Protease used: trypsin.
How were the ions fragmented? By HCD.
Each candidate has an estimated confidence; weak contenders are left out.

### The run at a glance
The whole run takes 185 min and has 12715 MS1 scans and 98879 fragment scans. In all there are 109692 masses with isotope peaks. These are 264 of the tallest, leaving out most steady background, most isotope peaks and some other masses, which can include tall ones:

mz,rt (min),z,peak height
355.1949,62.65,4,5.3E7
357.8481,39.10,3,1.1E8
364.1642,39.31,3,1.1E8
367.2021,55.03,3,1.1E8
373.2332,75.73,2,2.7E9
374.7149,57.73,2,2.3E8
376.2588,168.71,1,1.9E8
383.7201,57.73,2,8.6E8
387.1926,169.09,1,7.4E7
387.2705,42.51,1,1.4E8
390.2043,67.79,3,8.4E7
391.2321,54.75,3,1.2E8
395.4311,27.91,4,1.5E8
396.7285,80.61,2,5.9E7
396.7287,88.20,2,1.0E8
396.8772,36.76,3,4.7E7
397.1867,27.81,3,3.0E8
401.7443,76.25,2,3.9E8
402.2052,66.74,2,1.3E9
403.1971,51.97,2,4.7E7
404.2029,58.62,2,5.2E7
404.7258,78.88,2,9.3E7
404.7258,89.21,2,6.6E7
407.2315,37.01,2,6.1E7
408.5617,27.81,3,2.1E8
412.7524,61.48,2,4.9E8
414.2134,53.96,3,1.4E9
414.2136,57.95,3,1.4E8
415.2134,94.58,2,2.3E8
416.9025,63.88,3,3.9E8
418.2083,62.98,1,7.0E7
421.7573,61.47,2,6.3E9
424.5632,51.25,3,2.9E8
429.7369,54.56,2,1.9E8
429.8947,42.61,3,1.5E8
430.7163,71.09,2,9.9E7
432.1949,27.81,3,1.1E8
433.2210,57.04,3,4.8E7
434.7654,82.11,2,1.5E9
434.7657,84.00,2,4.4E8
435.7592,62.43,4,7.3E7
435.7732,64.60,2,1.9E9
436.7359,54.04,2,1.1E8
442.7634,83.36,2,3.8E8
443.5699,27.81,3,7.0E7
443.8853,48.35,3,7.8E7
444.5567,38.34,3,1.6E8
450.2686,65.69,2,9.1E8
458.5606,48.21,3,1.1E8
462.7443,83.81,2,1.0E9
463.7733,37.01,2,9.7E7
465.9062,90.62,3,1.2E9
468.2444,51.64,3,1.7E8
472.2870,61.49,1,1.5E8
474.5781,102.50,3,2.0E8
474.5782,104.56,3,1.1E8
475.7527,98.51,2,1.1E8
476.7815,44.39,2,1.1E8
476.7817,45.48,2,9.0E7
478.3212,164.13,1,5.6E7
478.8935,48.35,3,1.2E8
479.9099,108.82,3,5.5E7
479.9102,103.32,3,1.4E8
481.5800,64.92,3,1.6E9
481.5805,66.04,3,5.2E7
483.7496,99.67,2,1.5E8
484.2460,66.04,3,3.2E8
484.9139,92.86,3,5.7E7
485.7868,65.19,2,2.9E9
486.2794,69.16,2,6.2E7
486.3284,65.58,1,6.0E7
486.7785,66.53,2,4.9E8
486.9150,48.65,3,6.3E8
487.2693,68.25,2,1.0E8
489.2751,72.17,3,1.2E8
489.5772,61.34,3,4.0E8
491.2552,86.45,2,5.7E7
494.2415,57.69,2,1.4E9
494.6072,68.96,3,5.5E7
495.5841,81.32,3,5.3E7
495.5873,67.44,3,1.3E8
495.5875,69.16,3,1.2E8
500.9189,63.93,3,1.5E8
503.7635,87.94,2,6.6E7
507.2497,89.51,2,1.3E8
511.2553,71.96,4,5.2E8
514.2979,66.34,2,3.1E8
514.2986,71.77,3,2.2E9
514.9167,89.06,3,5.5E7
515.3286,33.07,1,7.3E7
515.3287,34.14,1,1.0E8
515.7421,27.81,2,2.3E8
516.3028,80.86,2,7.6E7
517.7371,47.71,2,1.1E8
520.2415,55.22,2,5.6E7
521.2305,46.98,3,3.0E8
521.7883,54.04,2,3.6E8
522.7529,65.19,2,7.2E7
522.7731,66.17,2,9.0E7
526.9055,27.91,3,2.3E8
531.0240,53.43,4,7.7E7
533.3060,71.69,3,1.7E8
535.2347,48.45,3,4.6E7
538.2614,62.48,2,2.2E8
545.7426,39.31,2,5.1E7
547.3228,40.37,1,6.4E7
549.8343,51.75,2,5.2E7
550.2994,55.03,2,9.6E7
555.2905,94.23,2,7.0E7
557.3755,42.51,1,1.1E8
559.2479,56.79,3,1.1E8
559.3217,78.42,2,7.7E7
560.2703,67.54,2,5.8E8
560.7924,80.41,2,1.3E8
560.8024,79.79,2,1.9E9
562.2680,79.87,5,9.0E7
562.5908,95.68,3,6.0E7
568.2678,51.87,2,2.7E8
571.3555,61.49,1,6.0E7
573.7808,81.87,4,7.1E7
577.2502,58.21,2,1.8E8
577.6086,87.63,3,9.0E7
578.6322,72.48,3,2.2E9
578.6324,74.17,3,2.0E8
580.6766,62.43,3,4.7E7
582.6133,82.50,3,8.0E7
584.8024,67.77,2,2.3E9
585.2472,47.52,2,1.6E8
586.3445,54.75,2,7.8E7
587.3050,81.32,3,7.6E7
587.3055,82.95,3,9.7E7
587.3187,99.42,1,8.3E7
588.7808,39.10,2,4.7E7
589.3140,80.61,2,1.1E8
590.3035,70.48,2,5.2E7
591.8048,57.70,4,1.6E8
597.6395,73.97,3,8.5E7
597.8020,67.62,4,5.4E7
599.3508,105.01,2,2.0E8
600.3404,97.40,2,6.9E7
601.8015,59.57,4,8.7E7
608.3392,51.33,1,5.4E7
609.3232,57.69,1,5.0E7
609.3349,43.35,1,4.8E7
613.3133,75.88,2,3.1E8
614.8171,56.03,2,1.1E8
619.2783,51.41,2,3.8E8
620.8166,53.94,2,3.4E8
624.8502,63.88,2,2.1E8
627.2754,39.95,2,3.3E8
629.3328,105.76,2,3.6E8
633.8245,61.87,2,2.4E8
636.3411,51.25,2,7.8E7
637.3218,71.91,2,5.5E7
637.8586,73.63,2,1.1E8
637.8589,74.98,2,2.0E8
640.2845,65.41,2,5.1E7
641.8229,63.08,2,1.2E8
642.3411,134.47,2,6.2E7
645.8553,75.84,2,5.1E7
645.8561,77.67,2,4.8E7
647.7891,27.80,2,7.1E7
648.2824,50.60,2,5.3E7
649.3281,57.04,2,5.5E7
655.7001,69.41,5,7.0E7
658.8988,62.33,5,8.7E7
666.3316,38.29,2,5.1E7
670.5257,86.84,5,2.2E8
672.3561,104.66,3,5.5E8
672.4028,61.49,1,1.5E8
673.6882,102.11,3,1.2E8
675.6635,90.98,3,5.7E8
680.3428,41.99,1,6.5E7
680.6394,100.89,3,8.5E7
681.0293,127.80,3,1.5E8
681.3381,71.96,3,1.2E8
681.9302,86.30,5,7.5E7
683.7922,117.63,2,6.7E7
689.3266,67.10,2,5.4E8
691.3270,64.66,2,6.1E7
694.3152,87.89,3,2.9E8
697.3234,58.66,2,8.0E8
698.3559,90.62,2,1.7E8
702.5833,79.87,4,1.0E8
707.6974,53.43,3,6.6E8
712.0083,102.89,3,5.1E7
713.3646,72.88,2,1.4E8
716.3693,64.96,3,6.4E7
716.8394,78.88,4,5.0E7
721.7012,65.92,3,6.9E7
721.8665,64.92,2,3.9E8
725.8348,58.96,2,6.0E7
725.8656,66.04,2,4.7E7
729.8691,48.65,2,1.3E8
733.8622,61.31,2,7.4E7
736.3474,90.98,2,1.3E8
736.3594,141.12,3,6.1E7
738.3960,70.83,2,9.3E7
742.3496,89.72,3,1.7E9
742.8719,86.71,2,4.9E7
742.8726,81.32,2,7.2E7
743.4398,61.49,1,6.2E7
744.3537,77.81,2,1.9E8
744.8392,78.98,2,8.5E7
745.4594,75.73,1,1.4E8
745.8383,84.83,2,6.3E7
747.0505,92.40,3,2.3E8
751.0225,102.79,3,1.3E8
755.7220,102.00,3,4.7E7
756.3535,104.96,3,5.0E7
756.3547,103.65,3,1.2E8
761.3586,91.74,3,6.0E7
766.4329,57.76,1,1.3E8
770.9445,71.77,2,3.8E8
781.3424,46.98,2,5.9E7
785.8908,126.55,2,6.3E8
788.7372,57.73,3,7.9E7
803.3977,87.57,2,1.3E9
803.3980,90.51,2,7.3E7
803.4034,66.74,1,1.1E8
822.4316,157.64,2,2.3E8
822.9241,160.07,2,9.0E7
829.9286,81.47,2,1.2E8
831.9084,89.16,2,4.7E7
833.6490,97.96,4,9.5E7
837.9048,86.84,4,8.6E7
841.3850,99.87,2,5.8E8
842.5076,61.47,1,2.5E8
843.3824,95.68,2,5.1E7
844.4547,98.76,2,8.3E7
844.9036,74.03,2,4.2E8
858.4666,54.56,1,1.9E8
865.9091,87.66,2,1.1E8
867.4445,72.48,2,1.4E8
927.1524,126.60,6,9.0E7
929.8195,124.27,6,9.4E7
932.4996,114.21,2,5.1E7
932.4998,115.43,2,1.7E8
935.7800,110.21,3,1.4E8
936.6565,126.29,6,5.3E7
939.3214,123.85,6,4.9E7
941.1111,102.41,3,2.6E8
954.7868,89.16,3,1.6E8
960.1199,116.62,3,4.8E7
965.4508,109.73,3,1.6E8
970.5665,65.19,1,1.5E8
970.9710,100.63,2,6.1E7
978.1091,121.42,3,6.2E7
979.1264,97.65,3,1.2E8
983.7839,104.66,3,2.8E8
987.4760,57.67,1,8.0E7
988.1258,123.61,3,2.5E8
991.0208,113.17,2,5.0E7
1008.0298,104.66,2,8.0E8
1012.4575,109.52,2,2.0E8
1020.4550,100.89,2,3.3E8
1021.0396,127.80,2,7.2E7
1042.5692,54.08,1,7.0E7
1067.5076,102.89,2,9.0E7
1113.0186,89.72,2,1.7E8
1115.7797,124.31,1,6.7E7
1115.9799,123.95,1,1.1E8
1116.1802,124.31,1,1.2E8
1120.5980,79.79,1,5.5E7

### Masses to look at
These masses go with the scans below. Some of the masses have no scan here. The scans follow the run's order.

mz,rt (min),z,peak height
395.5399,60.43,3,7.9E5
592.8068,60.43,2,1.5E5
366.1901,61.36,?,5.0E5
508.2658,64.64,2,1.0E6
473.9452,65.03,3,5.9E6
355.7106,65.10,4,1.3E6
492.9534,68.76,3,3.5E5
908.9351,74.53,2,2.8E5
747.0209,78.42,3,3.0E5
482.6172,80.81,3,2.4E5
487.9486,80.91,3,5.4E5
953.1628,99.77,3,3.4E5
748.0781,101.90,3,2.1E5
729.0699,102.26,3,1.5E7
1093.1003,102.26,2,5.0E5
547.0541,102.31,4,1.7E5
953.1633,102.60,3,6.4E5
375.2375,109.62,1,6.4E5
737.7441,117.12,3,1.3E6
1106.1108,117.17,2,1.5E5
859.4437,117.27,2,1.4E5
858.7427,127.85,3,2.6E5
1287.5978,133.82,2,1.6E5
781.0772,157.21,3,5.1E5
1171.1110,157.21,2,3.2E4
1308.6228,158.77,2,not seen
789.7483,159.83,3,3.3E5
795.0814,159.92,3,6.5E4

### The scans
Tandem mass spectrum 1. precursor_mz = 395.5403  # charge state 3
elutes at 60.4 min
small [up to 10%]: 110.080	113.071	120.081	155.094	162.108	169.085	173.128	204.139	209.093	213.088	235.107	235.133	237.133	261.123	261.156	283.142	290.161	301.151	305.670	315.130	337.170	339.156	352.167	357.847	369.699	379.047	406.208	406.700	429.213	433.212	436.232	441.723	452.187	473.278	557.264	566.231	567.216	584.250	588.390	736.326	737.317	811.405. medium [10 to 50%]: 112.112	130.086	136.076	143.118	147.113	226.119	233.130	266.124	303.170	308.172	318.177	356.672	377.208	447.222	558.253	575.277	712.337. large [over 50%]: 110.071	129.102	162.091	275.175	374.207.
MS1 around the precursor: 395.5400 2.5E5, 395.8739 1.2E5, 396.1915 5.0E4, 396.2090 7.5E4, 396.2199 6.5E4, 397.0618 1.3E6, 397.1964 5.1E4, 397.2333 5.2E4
Possible identities:
1. [Delta:H(2)C(2)]-LYAVHQEGNK (0.90)
Annotated peaks:
110.071: imm H
112.112: a1
129.102: y1-H2O
130.086: y1-NH3
136.076: imm Y
147.113: y1
235.107: internal YA
237.133: internal VH
261.156: y2
266.124: internal HQ
275.175: a2
301.151: y3-NH3
303.170: b2
305.670: b5^2
308.172: internal AVH
315.130: internal QEG
318.177: y3
356.672: y6^2
369.699: b6^2
374.207: b3
406.208: y7^2
429.213: y4-H2O
433.212: y8-NH3^2
436.232: internal AVHQ
441.723: y8^2
447.222: y4
452.187: internal HQEG
473.278: b4
557.264: y5-H2O
558.253: y5-NH3
575.277: y5
712.337: y6
811.405: y7

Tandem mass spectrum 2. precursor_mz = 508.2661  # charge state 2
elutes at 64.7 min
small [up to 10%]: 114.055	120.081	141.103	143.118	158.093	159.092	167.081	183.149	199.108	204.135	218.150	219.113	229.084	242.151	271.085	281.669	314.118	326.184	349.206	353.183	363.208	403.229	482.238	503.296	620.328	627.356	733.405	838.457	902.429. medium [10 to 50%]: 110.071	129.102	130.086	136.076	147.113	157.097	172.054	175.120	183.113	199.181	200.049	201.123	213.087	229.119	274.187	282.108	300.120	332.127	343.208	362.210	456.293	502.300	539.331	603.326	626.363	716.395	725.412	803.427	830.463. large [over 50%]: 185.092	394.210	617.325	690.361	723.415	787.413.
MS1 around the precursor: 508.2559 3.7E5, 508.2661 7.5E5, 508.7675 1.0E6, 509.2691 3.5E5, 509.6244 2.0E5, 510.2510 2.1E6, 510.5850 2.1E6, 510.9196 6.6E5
Possible identities:
1. IDPSM[Oxidation]LPAR (0.99)
Annotated peaks:
158.093: y1-NH3
175.120: y1
201.123: a2
229.119: b2
282.108: internal DPS-H2O
300.120: internal DPS
314.118: internal PSM[Oxidation]-H2O
326.184: y3-NH3
332.127: internal PSM[Oxidation]
343.208: y3
362.210: y7-CH4SO^2
394.210: y7^2
456.293: y4
539.331: y5-CH4SO
603.326: y5
626.363: y6-CH4SO
690.361: y6
723.415: y7-CH4SO
787.413: y7
902.429: y8

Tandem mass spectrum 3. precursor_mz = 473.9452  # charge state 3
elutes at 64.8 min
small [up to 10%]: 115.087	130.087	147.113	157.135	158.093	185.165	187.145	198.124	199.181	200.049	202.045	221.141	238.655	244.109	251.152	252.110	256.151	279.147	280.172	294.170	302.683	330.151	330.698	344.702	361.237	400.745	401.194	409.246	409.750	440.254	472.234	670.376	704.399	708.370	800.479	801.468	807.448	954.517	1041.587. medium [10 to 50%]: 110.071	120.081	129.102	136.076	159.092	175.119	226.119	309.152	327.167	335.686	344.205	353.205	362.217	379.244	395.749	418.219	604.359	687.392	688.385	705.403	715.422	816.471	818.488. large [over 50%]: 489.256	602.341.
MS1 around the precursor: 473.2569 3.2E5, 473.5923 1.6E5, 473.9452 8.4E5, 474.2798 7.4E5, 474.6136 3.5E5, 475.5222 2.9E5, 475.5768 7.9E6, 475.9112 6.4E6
Possible identities:
1. KIHPQTIIAGWR (0.99)
Annotated peaks:
110.071: imm H
158.093: y1-NH3
159.092: imm W
175.119: y1
198.124: internal PQ-CO
226.119: internal PQ
238.655: b4^2
244.109: internal GW
251.152: internal IH
294.170: b5-NH3^2
302.683: b5^2
327.167: internal PQT
344.205: b6-H2O^2
353.205: b6^2
361.237: b3-H2O
362.217: b3-NH3
379.244: b3
400.745: b7-H2O^2
401.194: y3-NH3
409.750: b7^2
418.219: y3
472.234: y4-NH3
489.256: y4
602.341: y5
604.359: b5
687.392: b6-H2O
688.385: b6-NH3
705.403: b6
715.422: y6
800.479: b7-H2O
801.468: b7-NH3
816.471: y7
818.488: b7
1041.587: y9

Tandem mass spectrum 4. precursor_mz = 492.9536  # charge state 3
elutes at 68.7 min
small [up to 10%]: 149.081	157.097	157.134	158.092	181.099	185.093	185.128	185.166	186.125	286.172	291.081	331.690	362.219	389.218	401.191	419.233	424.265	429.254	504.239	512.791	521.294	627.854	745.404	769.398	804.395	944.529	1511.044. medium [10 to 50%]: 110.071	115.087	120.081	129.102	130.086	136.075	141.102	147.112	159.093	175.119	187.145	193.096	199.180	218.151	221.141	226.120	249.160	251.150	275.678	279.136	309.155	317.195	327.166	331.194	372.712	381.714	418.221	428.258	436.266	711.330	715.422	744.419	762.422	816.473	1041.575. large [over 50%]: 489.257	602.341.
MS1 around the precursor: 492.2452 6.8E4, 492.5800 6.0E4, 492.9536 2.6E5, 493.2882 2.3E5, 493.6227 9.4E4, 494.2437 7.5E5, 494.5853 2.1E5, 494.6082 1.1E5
Possible identities:
1. [Carbamidomethyl]-KIHPQTIIAGWR (0.35)
2. KIH[Carbamidomethyl]PQTIIAGWR (0.35)
3. other (0.30)
Annotated peaks for the first candidate:
110.071: imm H
141.102: b2-H2O^2
157.134: internal IA-CO
158.092: y1-NH3
159.093: imm W
175.119: y1
185.128: internal IA
186.125: b1
226.120: internal PQ
251.150: internal IH
309.155: internal PQT-H2O
327.166: internal PQT
331.194: b5^2
372.712: b6-H2O^2
381.714: b6^2
401.191: y3-NH3
418.221: y3
419.233: b3-NH3
429.254: b7-H2O^2
436.266: b3
489.257: y4
512.791: y9-NH3^2
521.294: y9^2
602.341: y5
715.422: y6
744.419: b6-H2O
745.404: b6-NH3
762.422: b6
816.473: y7
944.529: y8
1041.575: y9

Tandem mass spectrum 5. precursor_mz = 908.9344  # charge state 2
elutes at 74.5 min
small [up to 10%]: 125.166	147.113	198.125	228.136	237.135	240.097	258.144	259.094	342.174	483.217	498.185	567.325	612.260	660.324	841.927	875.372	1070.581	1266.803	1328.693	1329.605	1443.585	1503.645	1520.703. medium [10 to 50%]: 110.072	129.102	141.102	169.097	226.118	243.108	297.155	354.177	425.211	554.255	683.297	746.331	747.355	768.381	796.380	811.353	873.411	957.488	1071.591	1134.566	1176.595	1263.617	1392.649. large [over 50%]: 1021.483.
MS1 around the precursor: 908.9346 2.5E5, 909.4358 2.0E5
Possible identities:
1. APQQEELPLSSDM[Oxidation]VEK (0.99)
Annotated peaks:
129.102: y1-H2O
141.102: a2
147.113: y1
169.097: b2
198.125: internal PQ-CO
226.118: internal PQ
258.144: y2-H2O
259.094: internal EE
297.155: b3
354.177: internal PQQ
425.211: b4
483.217: internal PQQE
554.255: b5
612.260: internal PQQEE
683.297: b6
768.381: a7
796.380: b7
811.353: y7
873.411: y15^2
957.488: y9-CH4SO
1021.483: y9
1134.566: y10
1263.617: y11
1392.649: y12
1520.703: y13

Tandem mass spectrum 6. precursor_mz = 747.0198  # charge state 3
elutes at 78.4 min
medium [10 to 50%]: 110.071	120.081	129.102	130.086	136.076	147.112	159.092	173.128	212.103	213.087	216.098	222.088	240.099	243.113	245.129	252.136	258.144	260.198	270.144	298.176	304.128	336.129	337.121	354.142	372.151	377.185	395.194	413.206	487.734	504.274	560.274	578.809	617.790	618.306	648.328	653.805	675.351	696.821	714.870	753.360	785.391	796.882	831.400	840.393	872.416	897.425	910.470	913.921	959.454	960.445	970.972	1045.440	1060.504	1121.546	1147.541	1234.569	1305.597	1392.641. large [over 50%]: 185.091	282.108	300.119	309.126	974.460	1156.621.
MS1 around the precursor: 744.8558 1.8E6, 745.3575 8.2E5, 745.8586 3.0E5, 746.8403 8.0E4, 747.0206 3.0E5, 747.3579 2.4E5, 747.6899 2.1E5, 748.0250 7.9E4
Possible identities:
1. DPSLFSSLSASSTSSHGSSAAQK (0.99)
Annotated peaks:
110.071: imm H
120.081: imm F
129.102: y1-H2O
130.086: y1-NH3
147.112: y1
185.091: a2
213.087: b2
258.144: y2-NH3
282.108: b3-H2O
298.176: internal PSL
300.119: b3
395.194: b4-H2O
413.206: b4
504.274: y5
560.274: b5
617.790: y13^2
648.328: y7
696.821: y15^2
753.360: y16^2
785.391: y8
796.882: y17^2
831.400: y18-H2O^2
840.393: y18^2
872.416: y9
913.921: y19^2
959.454: y10
1060.504: y11
1147.541: y12
1234.569: y13
1305.597: y14
1392.641: y15

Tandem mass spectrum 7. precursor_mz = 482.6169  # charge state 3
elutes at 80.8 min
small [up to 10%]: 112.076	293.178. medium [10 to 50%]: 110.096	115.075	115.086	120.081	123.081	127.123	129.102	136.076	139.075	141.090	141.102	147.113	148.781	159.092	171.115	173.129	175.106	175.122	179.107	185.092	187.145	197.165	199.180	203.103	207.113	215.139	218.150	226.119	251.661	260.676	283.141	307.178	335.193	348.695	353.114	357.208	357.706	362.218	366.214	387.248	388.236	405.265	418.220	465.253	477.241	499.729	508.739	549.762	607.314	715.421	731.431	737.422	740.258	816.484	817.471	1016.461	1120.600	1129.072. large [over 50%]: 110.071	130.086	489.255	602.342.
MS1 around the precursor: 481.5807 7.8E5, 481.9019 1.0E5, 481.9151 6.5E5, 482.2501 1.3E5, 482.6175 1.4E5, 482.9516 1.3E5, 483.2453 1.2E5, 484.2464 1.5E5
Possible identities:
1. [Delta:H(2)C(2)]-KIHPQTIIAGWR (0.40)
2. other (0.60)
Annotated peaks:
110.071: imm H
127.123: a1
159.092: imm W
175.122: y1
251.661: b4^2
307.178: b5-NH3^2
357.208: b6-H2O^2
357.706: b6-NH3^2
366.214: b6^2
387.248: b3-H2O
388.236: b3-NH3
405.265: b3
418.220: y3
489.255: y4
602.342: y5
715.421: y6
731.431: b6
816.484: y7

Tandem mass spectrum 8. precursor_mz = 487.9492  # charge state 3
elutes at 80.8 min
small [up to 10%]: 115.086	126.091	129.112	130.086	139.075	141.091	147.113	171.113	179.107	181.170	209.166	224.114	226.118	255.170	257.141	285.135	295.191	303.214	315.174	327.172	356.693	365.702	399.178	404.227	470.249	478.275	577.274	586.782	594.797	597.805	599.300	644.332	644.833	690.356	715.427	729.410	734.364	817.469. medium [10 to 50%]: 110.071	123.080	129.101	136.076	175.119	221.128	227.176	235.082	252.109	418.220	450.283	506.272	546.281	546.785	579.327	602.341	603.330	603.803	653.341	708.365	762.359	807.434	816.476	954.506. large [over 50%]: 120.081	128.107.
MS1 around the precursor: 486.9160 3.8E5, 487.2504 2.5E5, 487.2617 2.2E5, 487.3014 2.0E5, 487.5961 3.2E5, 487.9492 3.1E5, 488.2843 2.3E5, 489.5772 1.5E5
Relative to scan 3, this peptide measures about 42.01 Da heavier. The peaks in common include that scan's y1, y3, y5, y6 and y7.
Possible identities:
1. [Acetyl]-KIHPQTIIAGWR (0.70)
2. other (0.30)
Annotated peaks:
110.071: imm H
129.112: imm R
171.113: b1
175.119: y1
315.174: b5-NH3^2
365.702: b6-NH3^2
404.227: b3-NH3
418.220: y3
602.341: y5
715.427: y6
729.410: b6-H2O
816.476: y7

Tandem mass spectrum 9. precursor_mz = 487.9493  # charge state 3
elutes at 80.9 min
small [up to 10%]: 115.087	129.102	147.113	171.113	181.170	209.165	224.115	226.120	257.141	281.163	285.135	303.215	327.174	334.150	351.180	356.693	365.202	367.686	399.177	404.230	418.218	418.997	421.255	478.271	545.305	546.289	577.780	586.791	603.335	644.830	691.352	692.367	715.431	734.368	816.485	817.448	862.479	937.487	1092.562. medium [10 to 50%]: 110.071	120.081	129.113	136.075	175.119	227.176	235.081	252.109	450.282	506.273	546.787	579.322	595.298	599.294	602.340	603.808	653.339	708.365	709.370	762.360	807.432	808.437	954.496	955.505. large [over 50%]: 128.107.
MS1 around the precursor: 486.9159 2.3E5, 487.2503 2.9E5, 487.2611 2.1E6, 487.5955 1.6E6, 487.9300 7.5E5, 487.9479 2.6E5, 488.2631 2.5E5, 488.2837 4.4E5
Against scan 3, this peptide measures about 42.01 Da heavier. The peaks in common include that scan's y1, y3, y5 and y6. Moved by the same mass: scan 3's b3 to 421.255.
Possible identities:
1. [Acetyl]-KIHPQTIIAGWR (0.65)
2. other (0.35)
Annotated peaks:
110.071: imm H
129.113: imm R
171.113: b1
175.119: y1
365.202: b6-H2O^2
404.230: b3-NH3
418.218: y3
421.255: b3
602.340: y5
715.431: y6

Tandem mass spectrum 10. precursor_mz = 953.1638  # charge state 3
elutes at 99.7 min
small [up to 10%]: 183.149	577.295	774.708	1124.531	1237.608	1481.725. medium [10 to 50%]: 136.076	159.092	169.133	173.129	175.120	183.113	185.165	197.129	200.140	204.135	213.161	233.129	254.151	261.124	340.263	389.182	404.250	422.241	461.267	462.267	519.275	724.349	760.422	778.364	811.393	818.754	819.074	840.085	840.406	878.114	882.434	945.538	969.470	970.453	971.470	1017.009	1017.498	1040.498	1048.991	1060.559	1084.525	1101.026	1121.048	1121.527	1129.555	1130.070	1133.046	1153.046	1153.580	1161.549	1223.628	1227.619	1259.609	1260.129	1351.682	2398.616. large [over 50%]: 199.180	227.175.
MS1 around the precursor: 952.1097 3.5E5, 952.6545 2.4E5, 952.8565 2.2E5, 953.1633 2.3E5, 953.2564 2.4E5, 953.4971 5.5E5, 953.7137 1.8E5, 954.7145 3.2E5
Possible identities:
1. LILPVGPAGGNQM[Oxidation]LEQYDK[Carbamidomethyl]LQDGSIK (0.75)
2. other (0.25)
Annotated peaks:
136.076: imm Y
199.180: a2
227.175: b2
254.151: internal PVG
340.263: b3
389.182: internal QM[Oxidation]L
404.250: y4
422.241: internal PVGPA
519.275: y5
577.295: internal YDK[Carbamidomethyl]L
760.422: y7
945.538: y8
1040.498: y18-NH3^2
1048.991: y18^2
1060.559: y9
1084.525: y19^2
1124.531: y20-NH3^2
1129.555: y21-CH4SO^2
1133.046: y20^2
1153.046: y21-NH3^2
1161.549: y21^2
1223.628: y10
1227.619: b22^2
1259.609: y23^2
1351.682: y11

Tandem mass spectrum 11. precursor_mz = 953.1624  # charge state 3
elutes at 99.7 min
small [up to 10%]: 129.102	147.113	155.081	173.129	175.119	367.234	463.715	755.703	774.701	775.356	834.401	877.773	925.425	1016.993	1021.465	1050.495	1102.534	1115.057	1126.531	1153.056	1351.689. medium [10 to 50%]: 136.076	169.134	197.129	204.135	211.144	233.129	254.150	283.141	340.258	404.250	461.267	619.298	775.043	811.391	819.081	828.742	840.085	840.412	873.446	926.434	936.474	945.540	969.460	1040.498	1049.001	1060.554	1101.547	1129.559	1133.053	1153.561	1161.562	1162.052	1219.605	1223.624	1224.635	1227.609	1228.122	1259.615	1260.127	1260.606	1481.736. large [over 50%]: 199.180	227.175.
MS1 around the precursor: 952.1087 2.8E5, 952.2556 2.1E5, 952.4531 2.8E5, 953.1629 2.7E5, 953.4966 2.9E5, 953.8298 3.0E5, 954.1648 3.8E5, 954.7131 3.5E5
Possible identities:
1. LILPVGPAGGNQM[Oxidation]LEQYDK[Carbamidomethyl]LQDGSIK (0.25)
2. LILPVGPAGGNQM[Oxidation]LEQYDKLQD[Carbamidomethyl]GSIK (0.10)
3. other (0.65)
Annotated peaks for the first candidate:
129.102: y1-H2O
136.076: imm Y
147.113: y1
199.180: a2
227.175: b2
254.150: internal PVG
283.141: internal GPAG
340.258: b3
367.234: internal LPVG
404.250: y4
840.085: y23^3
840.412: y23^3 isotope
877.773: y24^3
926.434: y15-NH3^2
945.540: y8
1016.993: y18-CH4SO^2
1040.498: y18-NH3^2
1049.001: y18^2
1060.554: y9
1129.559: y21-CH4SO^2
1133.053: y20^2
1153.056: y21-NH3^2
1153.561: y21-NH3^2 isotope
1161.562: y21^2
1223.624: y10
1224.635: y10 isotope
1227.609: b22^2
1259.615: y23^2
1260.127: y23^2 isotope
1351.689: y11

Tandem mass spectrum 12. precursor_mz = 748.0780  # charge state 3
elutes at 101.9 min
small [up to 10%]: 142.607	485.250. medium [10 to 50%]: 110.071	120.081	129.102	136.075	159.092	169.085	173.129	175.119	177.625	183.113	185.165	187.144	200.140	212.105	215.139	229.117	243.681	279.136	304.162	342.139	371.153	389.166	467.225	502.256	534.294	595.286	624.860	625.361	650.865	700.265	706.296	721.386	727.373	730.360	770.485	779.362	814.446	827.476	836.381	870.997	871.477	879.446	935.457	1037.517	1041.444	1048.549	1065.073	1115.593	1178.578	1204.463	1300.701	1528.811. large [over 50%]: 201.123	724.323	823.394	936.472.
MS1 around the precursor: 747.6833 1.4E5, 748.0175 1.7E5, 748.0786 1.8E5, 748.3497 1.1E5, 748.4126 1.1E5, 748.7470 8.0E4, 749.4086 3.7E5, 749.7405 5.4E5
Possible identities:
1. ISDSVLVDIK[Carbamidomethyl]DTEPLIQTAK (0.40)
2. other (0.60)
Annotated peaks:
129.102: y1-H2O
173.129: a2
183.113: b2-H2O
200.140: y2-H2O
201.123: b2
389.166: internal SDSV
502.256: b5
650.865: y11^2
770.485: y7
814.446: y14^2
870.997: y15^2
1048.549: b19^2
1065.073: y19^2
1115.593: y10
1300.701: y11
1528.811: y13

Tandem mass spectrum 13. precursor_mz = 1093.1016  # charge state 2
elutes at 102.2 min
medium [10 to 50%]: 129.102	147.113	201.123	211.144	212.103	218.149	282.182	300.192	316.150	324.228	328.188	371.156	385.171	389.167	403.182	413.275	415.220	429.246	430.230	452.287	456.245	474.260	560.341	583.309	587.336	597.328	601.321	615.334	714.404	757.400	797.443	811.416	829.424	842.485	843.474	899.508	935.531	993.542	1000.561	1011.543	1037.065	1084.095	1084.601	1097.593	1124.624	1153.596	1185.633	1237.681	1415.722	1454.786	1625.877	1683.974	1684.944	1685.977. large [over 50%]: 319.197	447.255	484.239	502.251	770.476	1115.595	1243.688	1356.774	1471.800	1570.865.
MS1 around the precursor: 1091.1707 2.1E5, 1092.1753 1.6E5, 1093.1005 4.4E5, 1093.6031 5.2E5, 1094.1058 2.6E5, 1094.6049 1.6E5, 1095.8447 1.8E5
Possible identities:
1. ISDSVLVDIKDTEPLIQTAK (0.99)
Annotated peaks:
129.102: y1-H2O
147.113: y1
201.123: b2
211.144: internal PL
218.149: y2
282.182: internal SVL-H2O
300.192: internal SVL
316.150: b3
319.197: y3
324.228: internal PLI
328.188: internal LVD
385.171: b4-H2O
389.167: internal SDSV
403.182: b4
415.220: internal DSVL
429.246: y4-H2O
430.230: y4-NH3
447.255: y4
452.287: internal PLIQ
484.239: b5-H2O
502.251: b5
560.341: y5
587.336: a6
597.328: b6-H2O
615.334: b6
714.404: b7
770.476: y7
811.416: b8-H2O
829.424: b8
842.485: y15^2
935.531: y17^2
1000.561: y9
1011.543: b19-NH3^2
1084.095: prec-H2O^2
1084.601: prec-H2O^2 isotope
1097.593: y10-H2O
1115.595: y10
1185.633: b11
1243.688: y11
1356.774: y12
1415.722: b13
1454.786: y13-NH3
1471.800: y13
1570.865: y14
1625.877: b15

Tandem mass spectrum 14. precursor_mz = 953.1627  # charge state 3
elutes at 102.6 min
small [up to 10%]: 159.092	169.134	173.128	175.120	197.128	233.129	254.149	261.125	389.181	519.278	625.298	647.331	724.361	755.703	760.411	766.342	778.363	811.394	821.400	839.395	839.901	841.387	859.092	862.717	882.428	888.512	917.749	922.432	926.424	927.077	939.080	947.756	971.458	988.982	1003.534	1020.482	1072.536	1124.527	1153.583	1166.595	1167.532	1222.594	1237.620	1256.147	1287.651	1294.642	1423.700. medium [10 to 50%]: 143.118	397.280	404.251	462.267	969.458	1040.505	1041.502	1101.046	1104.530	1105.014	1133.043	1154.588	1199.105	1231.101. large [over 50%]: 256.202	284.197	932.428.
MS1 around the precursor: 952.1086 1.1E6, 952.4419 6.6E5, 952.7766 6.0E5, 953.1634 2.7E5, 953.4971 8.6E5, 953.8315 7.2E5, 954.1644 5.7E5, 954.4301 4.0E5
Possible identities:
1. [Carbamidomethyl]-LILPVGPAGGNQM[Oxidation]LEQYDKLQDGSIK (0.65)
2. other (0.35)
Annotated peaks:
143.118: a1
169.134: internal PV-CO
197.128: internal PV
233.129: internal M[Oxidation]L-CO
254.149: internal PVG
256.202: a2
261.125: internal M[Oxidation]L
284.197: b2
397.280: b3
404.251: y4
519.278: y5
647.331: y6
760.411: y7
888.512: y8
1003.534: y9
1020.482: y18^2
1072.536: y20-CH4SO^2
1101.046: y21-CH4SO^2
1104.530: y20^2
1124.527: y21-NH3^2
1133.043: y21^2
1166.595: y10
1199.105: y23-CH4SO^2
1222.594: y23-NH3^2
1231.101: y23^2
1256.147: b23^2
1287.651: y24^2
1294.642: y11
1423.700: y12

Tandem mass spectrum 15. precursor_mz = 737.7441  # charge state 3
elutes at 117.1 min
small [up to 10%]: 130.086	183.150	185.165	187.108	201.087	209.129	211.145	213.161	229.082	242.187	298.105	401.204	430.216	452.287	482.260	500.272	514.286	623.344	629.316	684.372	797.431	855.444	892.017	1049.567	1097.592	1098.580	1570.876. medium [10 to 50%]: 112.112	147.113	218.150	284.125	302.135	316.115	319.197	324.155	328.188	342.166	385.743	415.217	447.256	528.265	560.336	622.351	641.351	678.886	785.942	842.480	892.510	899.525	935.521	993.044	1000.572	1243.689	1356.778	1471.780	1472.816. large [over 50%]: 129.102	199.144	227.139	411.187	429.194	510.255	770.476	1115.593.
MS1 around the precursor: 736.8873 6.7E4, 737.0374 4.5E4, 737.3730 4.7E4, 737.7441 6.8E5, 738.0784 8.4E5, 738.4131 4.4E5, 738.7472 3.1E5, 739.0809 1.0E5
Compared with scan 13, the neutral mass is about 26.02 Da heavier. Shared peaks include scan 13's y9, y10, y11, y12, y13, y14, y15^2 and y17^2. Shifted by that mass: scan 13's b2 to 227.139, b3 to 342.166, b4 to 429.194, b5 to 528.265, b6 to 641.351.
Possible identities:
1. [Delta:H(2)C(2)]-ISDSVLVDIKDTEPLIQTAK (0.85)
2. other (0.15)
Annotated peaks:
112.112: a1
129.102: y1-H2O
130.086: y1-NH3
147.113: y1
183.150: internal PL-CO
185.165: internal VL-CO
187.108: internal SV
199.144: a2
209.129: b2-H2O
211.145: internal PL
213.161: internal VL
218.150: y2
227.139: b2
242.187: internal IK
284.125: internal DSV-H2O
302.135: internal DSV
319.197: y3
324.155: b3-H2O
328.188: internal LVD
342.166: b3
385.743: y7^2
401.204: a4
411.187: b4-H2O
415.217: internal DSVL
429.194: b4
447.256: y4
452.287: internal PLIQ
500.272: a5
510.255: b5-H2O
528.265: b5
560.336: y5
622.351: y11^2
623.344: b6-H2O
641.351: b6
678.886: y12^2
770.476: y7
785.942: y14^2
842.480: y15^2
855.444: b8
892.017: y16^2
899.525: y8
935.521: y17^2
993.044: y18^2
1000.572: y9
1097.592: y10-H2O
1098.580: y10-NH3
1115.593: y10
1243.689: y11
1356.778: y12
1471.780: y13
1570.876: y14

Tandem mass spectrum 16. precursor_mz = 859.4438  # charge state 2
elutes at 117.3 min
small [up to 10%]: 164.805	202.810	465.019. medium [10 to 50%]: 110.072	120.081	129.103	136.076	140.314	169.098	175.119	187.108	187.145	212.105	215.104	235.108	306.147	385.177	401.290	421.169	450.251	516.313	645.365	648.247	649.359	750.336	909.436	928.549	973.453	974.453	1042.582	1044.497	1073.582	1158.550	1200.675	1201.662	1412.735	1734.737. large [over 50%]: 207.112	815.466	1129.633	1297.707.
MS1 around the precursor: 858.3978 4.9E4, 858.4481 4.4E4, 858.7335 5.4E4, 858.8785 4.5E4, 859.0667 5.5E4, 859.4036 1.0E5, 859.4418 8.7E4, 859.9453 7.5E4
Possible identities:
1. SFADPASNLGLEDIIR (0.99)
Annotated peaks:
120.081: imm F
169.098: internal PA
175.119: y1
207.112: a2
235.108: b2
306.147: b3
401.290: y3
421.169: b4
516.313: y4
645.365: y5
649.359: y12^2
815.466: y7
928.549: y8
1042.582: y9
1129.633: y10
1200.675: y11
1297.707: y12
1412.735: y13

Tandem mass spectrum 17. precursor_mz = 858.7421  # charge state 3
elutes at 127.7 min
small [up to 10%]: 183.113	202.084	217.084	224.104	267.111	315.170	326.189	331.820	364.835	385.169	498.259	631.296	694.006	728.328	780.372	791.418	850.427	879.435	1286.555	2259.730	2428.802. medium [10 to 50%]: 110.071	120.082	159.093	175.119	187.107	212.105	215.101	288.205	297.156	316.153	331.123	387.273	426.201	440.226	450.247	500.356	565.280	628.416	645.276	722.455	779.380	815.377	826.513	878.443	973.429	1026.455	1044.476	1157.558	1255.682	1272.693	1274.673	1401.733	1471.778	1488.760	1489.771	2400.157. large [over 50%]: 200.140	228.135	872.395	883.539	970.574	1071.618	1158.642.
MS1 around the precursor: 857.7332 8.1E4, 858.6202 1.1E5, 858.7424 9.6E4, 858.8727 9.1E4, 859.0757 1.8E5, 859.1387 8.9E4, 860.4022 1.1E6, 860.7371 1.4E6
Possible identities:
1. DVTSLDWNTNGTLLATGSYDGFAR (0.99)
Annotated peaks:
120.082: imm F
159.093: imm W
175.119: y1
187.107: a2
215.101: b2
316.153: b3
385.169: b4-H2O
450.247: y4
498.259: b5-H2O
565.280: y5
631.296: b6
728.328: y6
815.377: y7
872.395: y8
879.435: y17^2
973.429: y9
1026.455: y10-H2O
1044.476: y10
1157.558: y11
1286.555: b12-H2O

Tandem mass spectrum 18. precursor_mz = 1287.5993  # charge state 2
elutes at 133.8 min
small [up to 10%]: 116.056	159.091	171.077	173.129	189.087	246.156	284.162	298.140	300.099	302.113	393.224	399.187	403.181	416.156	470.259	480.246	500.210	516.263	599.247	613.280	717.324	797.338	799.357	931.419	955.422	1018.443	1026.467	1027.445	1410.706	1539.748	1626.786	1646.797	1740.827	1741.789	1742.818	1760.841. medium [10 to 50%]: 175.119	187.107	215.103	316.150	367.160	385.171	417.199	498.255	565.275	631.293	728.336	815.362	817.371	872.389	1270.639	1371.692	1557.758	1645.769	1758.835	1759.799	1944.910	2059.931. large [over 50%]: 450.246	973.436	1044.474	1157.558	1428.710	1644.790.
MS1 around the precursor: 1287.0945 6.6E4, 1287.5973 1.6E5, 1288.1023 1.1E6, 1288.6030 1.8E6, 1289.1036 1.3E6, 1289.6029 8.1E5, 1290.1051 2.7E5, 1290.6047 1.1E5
The same neutral mass as scan 17, at another charge, but 6 min later. The peaks in common include that scan's y4, y5, y6, y7, y8, y9, y10 and y11.
Possible identities:
1. DVTSLDWNTNGTLLATGSYDGFAR (0.90)
Annotated peaks:
159.091: imm W
171.077: internal TS-H2O
175.119: y1
187.107: a2
189.087: internal TS
215.103: b2
246.156: y2
298.140: b3-H2O
302.113: internal DW
316.150: b3
385.171: b4-H2O
393.224: y3
403.181: b4
416.156: internal DWN
417.199: internal TSLD
450.246: y4
498.255: b5-H2O
516.263: b5
565.275: y5
613.280: b6-H2O
631.293: b6
728.336: y6
799.357: b7-H2O
815.362: y7
817.371: b7
872.389: y8
931.419: b8
955.422: y9-H2O
973.436: y9
1026.467: y10-H2O
1027.445: y10-NH3
1044.474: y10
1157.558: y11
1270.639: y12
1371.692: y13
1410.706: y14-H2O
1428.710: y14
1626.786: y16-NH3
1740.827: y17-NH3
1742.818: b17-NH3

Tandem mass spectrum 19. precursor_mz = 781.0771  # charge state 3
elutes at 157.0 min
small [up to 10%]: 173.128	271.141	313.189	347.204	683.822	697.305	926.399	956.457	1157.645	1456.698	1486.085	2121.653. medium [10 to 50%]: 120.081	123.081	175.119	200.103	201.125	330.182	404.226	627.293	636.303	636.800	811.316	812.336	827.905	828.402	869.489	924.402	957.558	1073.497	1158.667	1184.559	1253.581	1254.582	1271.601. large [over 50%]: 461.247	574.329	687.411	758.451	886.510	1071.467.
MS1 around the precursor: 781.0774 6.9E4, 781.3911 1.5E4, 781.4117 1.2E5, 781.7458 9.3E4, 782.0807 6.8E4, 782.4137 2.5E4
Possible identities:
1. DGADIHSDLFISIAQALLGGTAR (0.99)
Annotated peaks:
120.081: imm F
173.128: internal IS-CO
175.119: y1
200.103: internal AQ
201.125: internal IS
271.141: internal AQA
313.189: internal IAQ
330.182: y3-NH3
347.204: y3
404.226: y4
461.247: y5
574.329: y6
627.293: b12-H2O^2
636.303: b12^2
636.800: b12^2 isotope
683.822: b13-H2O^2
687.411: y7
758.451: y8
811.316: b8
827.905: b16^2
828.402: b16^2 isotope
869.489: y9-NH3
886.510: y9
924.402: b9
957.558: y10
1071.467: b10
1157.645: y12
1184.559: b11
1253.581: b12-H2O
1254.582: b12-H2O isotope
1271.601: b12

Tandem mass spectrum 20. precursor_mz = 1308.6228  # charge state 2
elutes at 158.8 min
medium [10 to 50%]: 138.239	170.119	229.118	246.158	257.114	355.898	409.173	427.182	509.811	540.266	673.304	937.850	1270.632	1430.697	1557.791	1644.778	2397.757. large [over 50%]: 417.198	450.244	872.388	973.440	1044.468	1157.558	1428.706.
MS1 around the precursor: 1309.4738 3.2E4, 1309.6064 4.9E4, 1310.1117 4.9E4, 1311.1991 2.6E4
Possible identities:
1. [Acetyl]-DVTSLDWNTNGTLLATGSYDGFAR (0.40)
2. other (0.60)
Annotated peaks:
229.118: a2
246.158: y2
257.114: b2
409.173: internal TGSY
417.198: internal TSLD
427.182: b4-H2O
450.244: y4
540.266: b5-H2O
673.304: b6
872.388: y8
973.440: b8
1044.468: y10
1157.558: y11
1270.632: y12
1428.706: y14

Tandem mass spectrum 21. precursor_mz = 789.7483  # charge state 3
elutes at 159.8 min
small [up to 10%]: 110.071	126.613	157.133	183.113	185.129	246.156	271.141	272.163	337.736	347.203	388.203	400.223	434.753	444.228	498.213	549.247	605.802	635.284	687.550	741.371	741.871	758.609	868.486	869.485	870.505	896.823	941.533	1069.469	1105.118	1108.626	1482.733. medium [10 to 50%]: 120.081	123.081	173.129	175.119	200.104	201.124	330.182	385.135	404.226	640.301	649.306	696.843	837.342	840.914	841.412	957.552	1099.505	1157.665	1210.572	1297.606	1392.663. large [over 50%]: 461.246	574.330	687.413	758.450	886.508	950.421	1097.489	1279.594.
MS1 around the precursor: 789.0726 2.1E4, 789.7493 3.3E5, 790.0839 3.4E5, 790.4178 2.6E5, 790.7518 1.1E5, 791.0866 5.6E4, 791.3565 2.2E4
Possible identities: no confident match

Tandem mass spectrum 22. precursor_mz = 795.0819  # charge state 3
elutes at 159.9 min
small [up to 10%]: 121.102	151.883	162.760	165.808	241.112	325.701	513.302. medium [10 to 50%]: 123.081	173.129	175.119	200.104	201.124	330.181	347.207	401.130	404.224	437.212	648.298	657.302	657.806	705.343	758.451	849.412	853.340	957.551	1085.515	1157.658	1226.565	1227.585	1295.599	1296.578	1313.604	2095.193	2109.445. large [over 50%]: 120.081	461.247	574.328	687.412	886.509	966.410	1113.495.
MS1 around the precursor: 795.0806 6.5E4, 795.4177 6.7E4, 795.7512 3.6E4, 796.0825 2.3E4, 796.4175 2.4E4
Possible identities:
1. [Acetyl]-DGADIHSDLFISIAQALLGGTAR (0.40)
2. other (0.60)
Annotated peaks:
120.081: imm F
173.129: internal IS-CO
175.119: y1
200.104: internal AQ
201.124: internal IS
330.181: y3-NH3
347.207: y3
401.130: b4
404.224: y4
437.212: internal ADIH
461.247: y5
574.328: y6
648.298: b12-H2O^2
657.302: b12^2
657.806: b12^2 isotope
687.412: y7
758.451: y8
853.340: b8
886.509: y9
957.551: y10
966.410: b9
1113.495: b10
1157.658: y12
1226.565: b11
1295.599: b12-H2O
1313.604: b12

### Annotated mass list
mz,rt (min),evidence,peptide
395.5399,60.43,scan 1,[Delta:H(2)C(2)]-LYAVHQEGNK
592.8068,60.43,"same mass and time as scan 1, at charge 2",[Delta:H(2)C(2)]-LYAVHQEGNK
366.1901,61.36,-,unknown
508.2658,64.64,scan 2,IDPSM[Oxidation]LPAR
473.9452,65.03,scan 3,KIHPQTIIAGWR
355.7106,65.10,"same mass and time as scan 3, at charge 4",KIHPQTIIAGWR
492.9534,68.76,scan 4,[Carbamidomethyl]-KIHPQTIIAGWR (only a guess)
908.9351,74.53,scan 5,APQQEELPLSSDM[Oxidation]VEK
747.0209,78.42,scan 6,DPSLFSSLSASSTSSHGSSAAQK
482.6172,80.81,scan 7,[Delta:H(2)C(2)]-KIHPQTIIAGWR (only a guess)
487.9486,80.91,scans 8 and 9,[Acetyl]-KIHPQTIIAGWR (uncertain)
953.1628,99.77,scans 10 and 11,LILPVGPAGGNQM[Oxidation]LEQYDK[Carbamidomethyl]LQDGSIK (uncertain)
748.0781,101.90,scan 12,ISDSVLVDIK[Carbamidomethyl]DTEPLIQTAK (only a guess)
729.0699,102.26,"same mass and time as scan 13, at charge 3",ISDSVLVDIKDTEPLIQTAK
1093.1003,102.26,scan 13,ISDSVLVDIKDTEPLIQTAK
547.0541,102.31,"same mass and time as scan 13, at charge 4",ISDSVLVDIKDTEPLIQTAK
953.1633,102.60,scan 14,[Carbamidomethyl]-LILPVGPAGGNQM[Oxidation]LEQYDKLQDGSIK (uncertain)
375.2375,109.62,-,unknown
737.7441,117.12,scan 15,[Delta:H(2)C(2)]-ISDSVLVDIKDTEPLIQTAK
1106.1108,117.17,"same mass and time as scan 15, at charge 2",[Delta:H(2)C(2)]-ISDSVLVDIKDTEPLIQTAK
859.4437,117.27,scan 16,SFADPASNLGLEDIIR
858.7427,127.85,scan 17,DVTSLDWNTNGTLLATGSYDGFAR
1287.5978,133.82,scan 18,DVTSLDWNTNGTLLATGSYDGFAR
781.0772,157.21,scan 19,DGADIHSDLFISIAQALLGGTAR
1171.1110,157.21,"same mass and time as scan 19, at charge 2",DGADIHSDLFISIAQALLGGTAR
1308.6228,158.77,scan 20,[Acetyl]-DVTSLDWNTNGTLLATGSYDGFAR (only a guess)
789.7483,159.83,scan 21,unknown
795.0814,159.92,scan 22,[Acetyl]-DGADIHSDLFISIAQALLGGTAR (only a guess)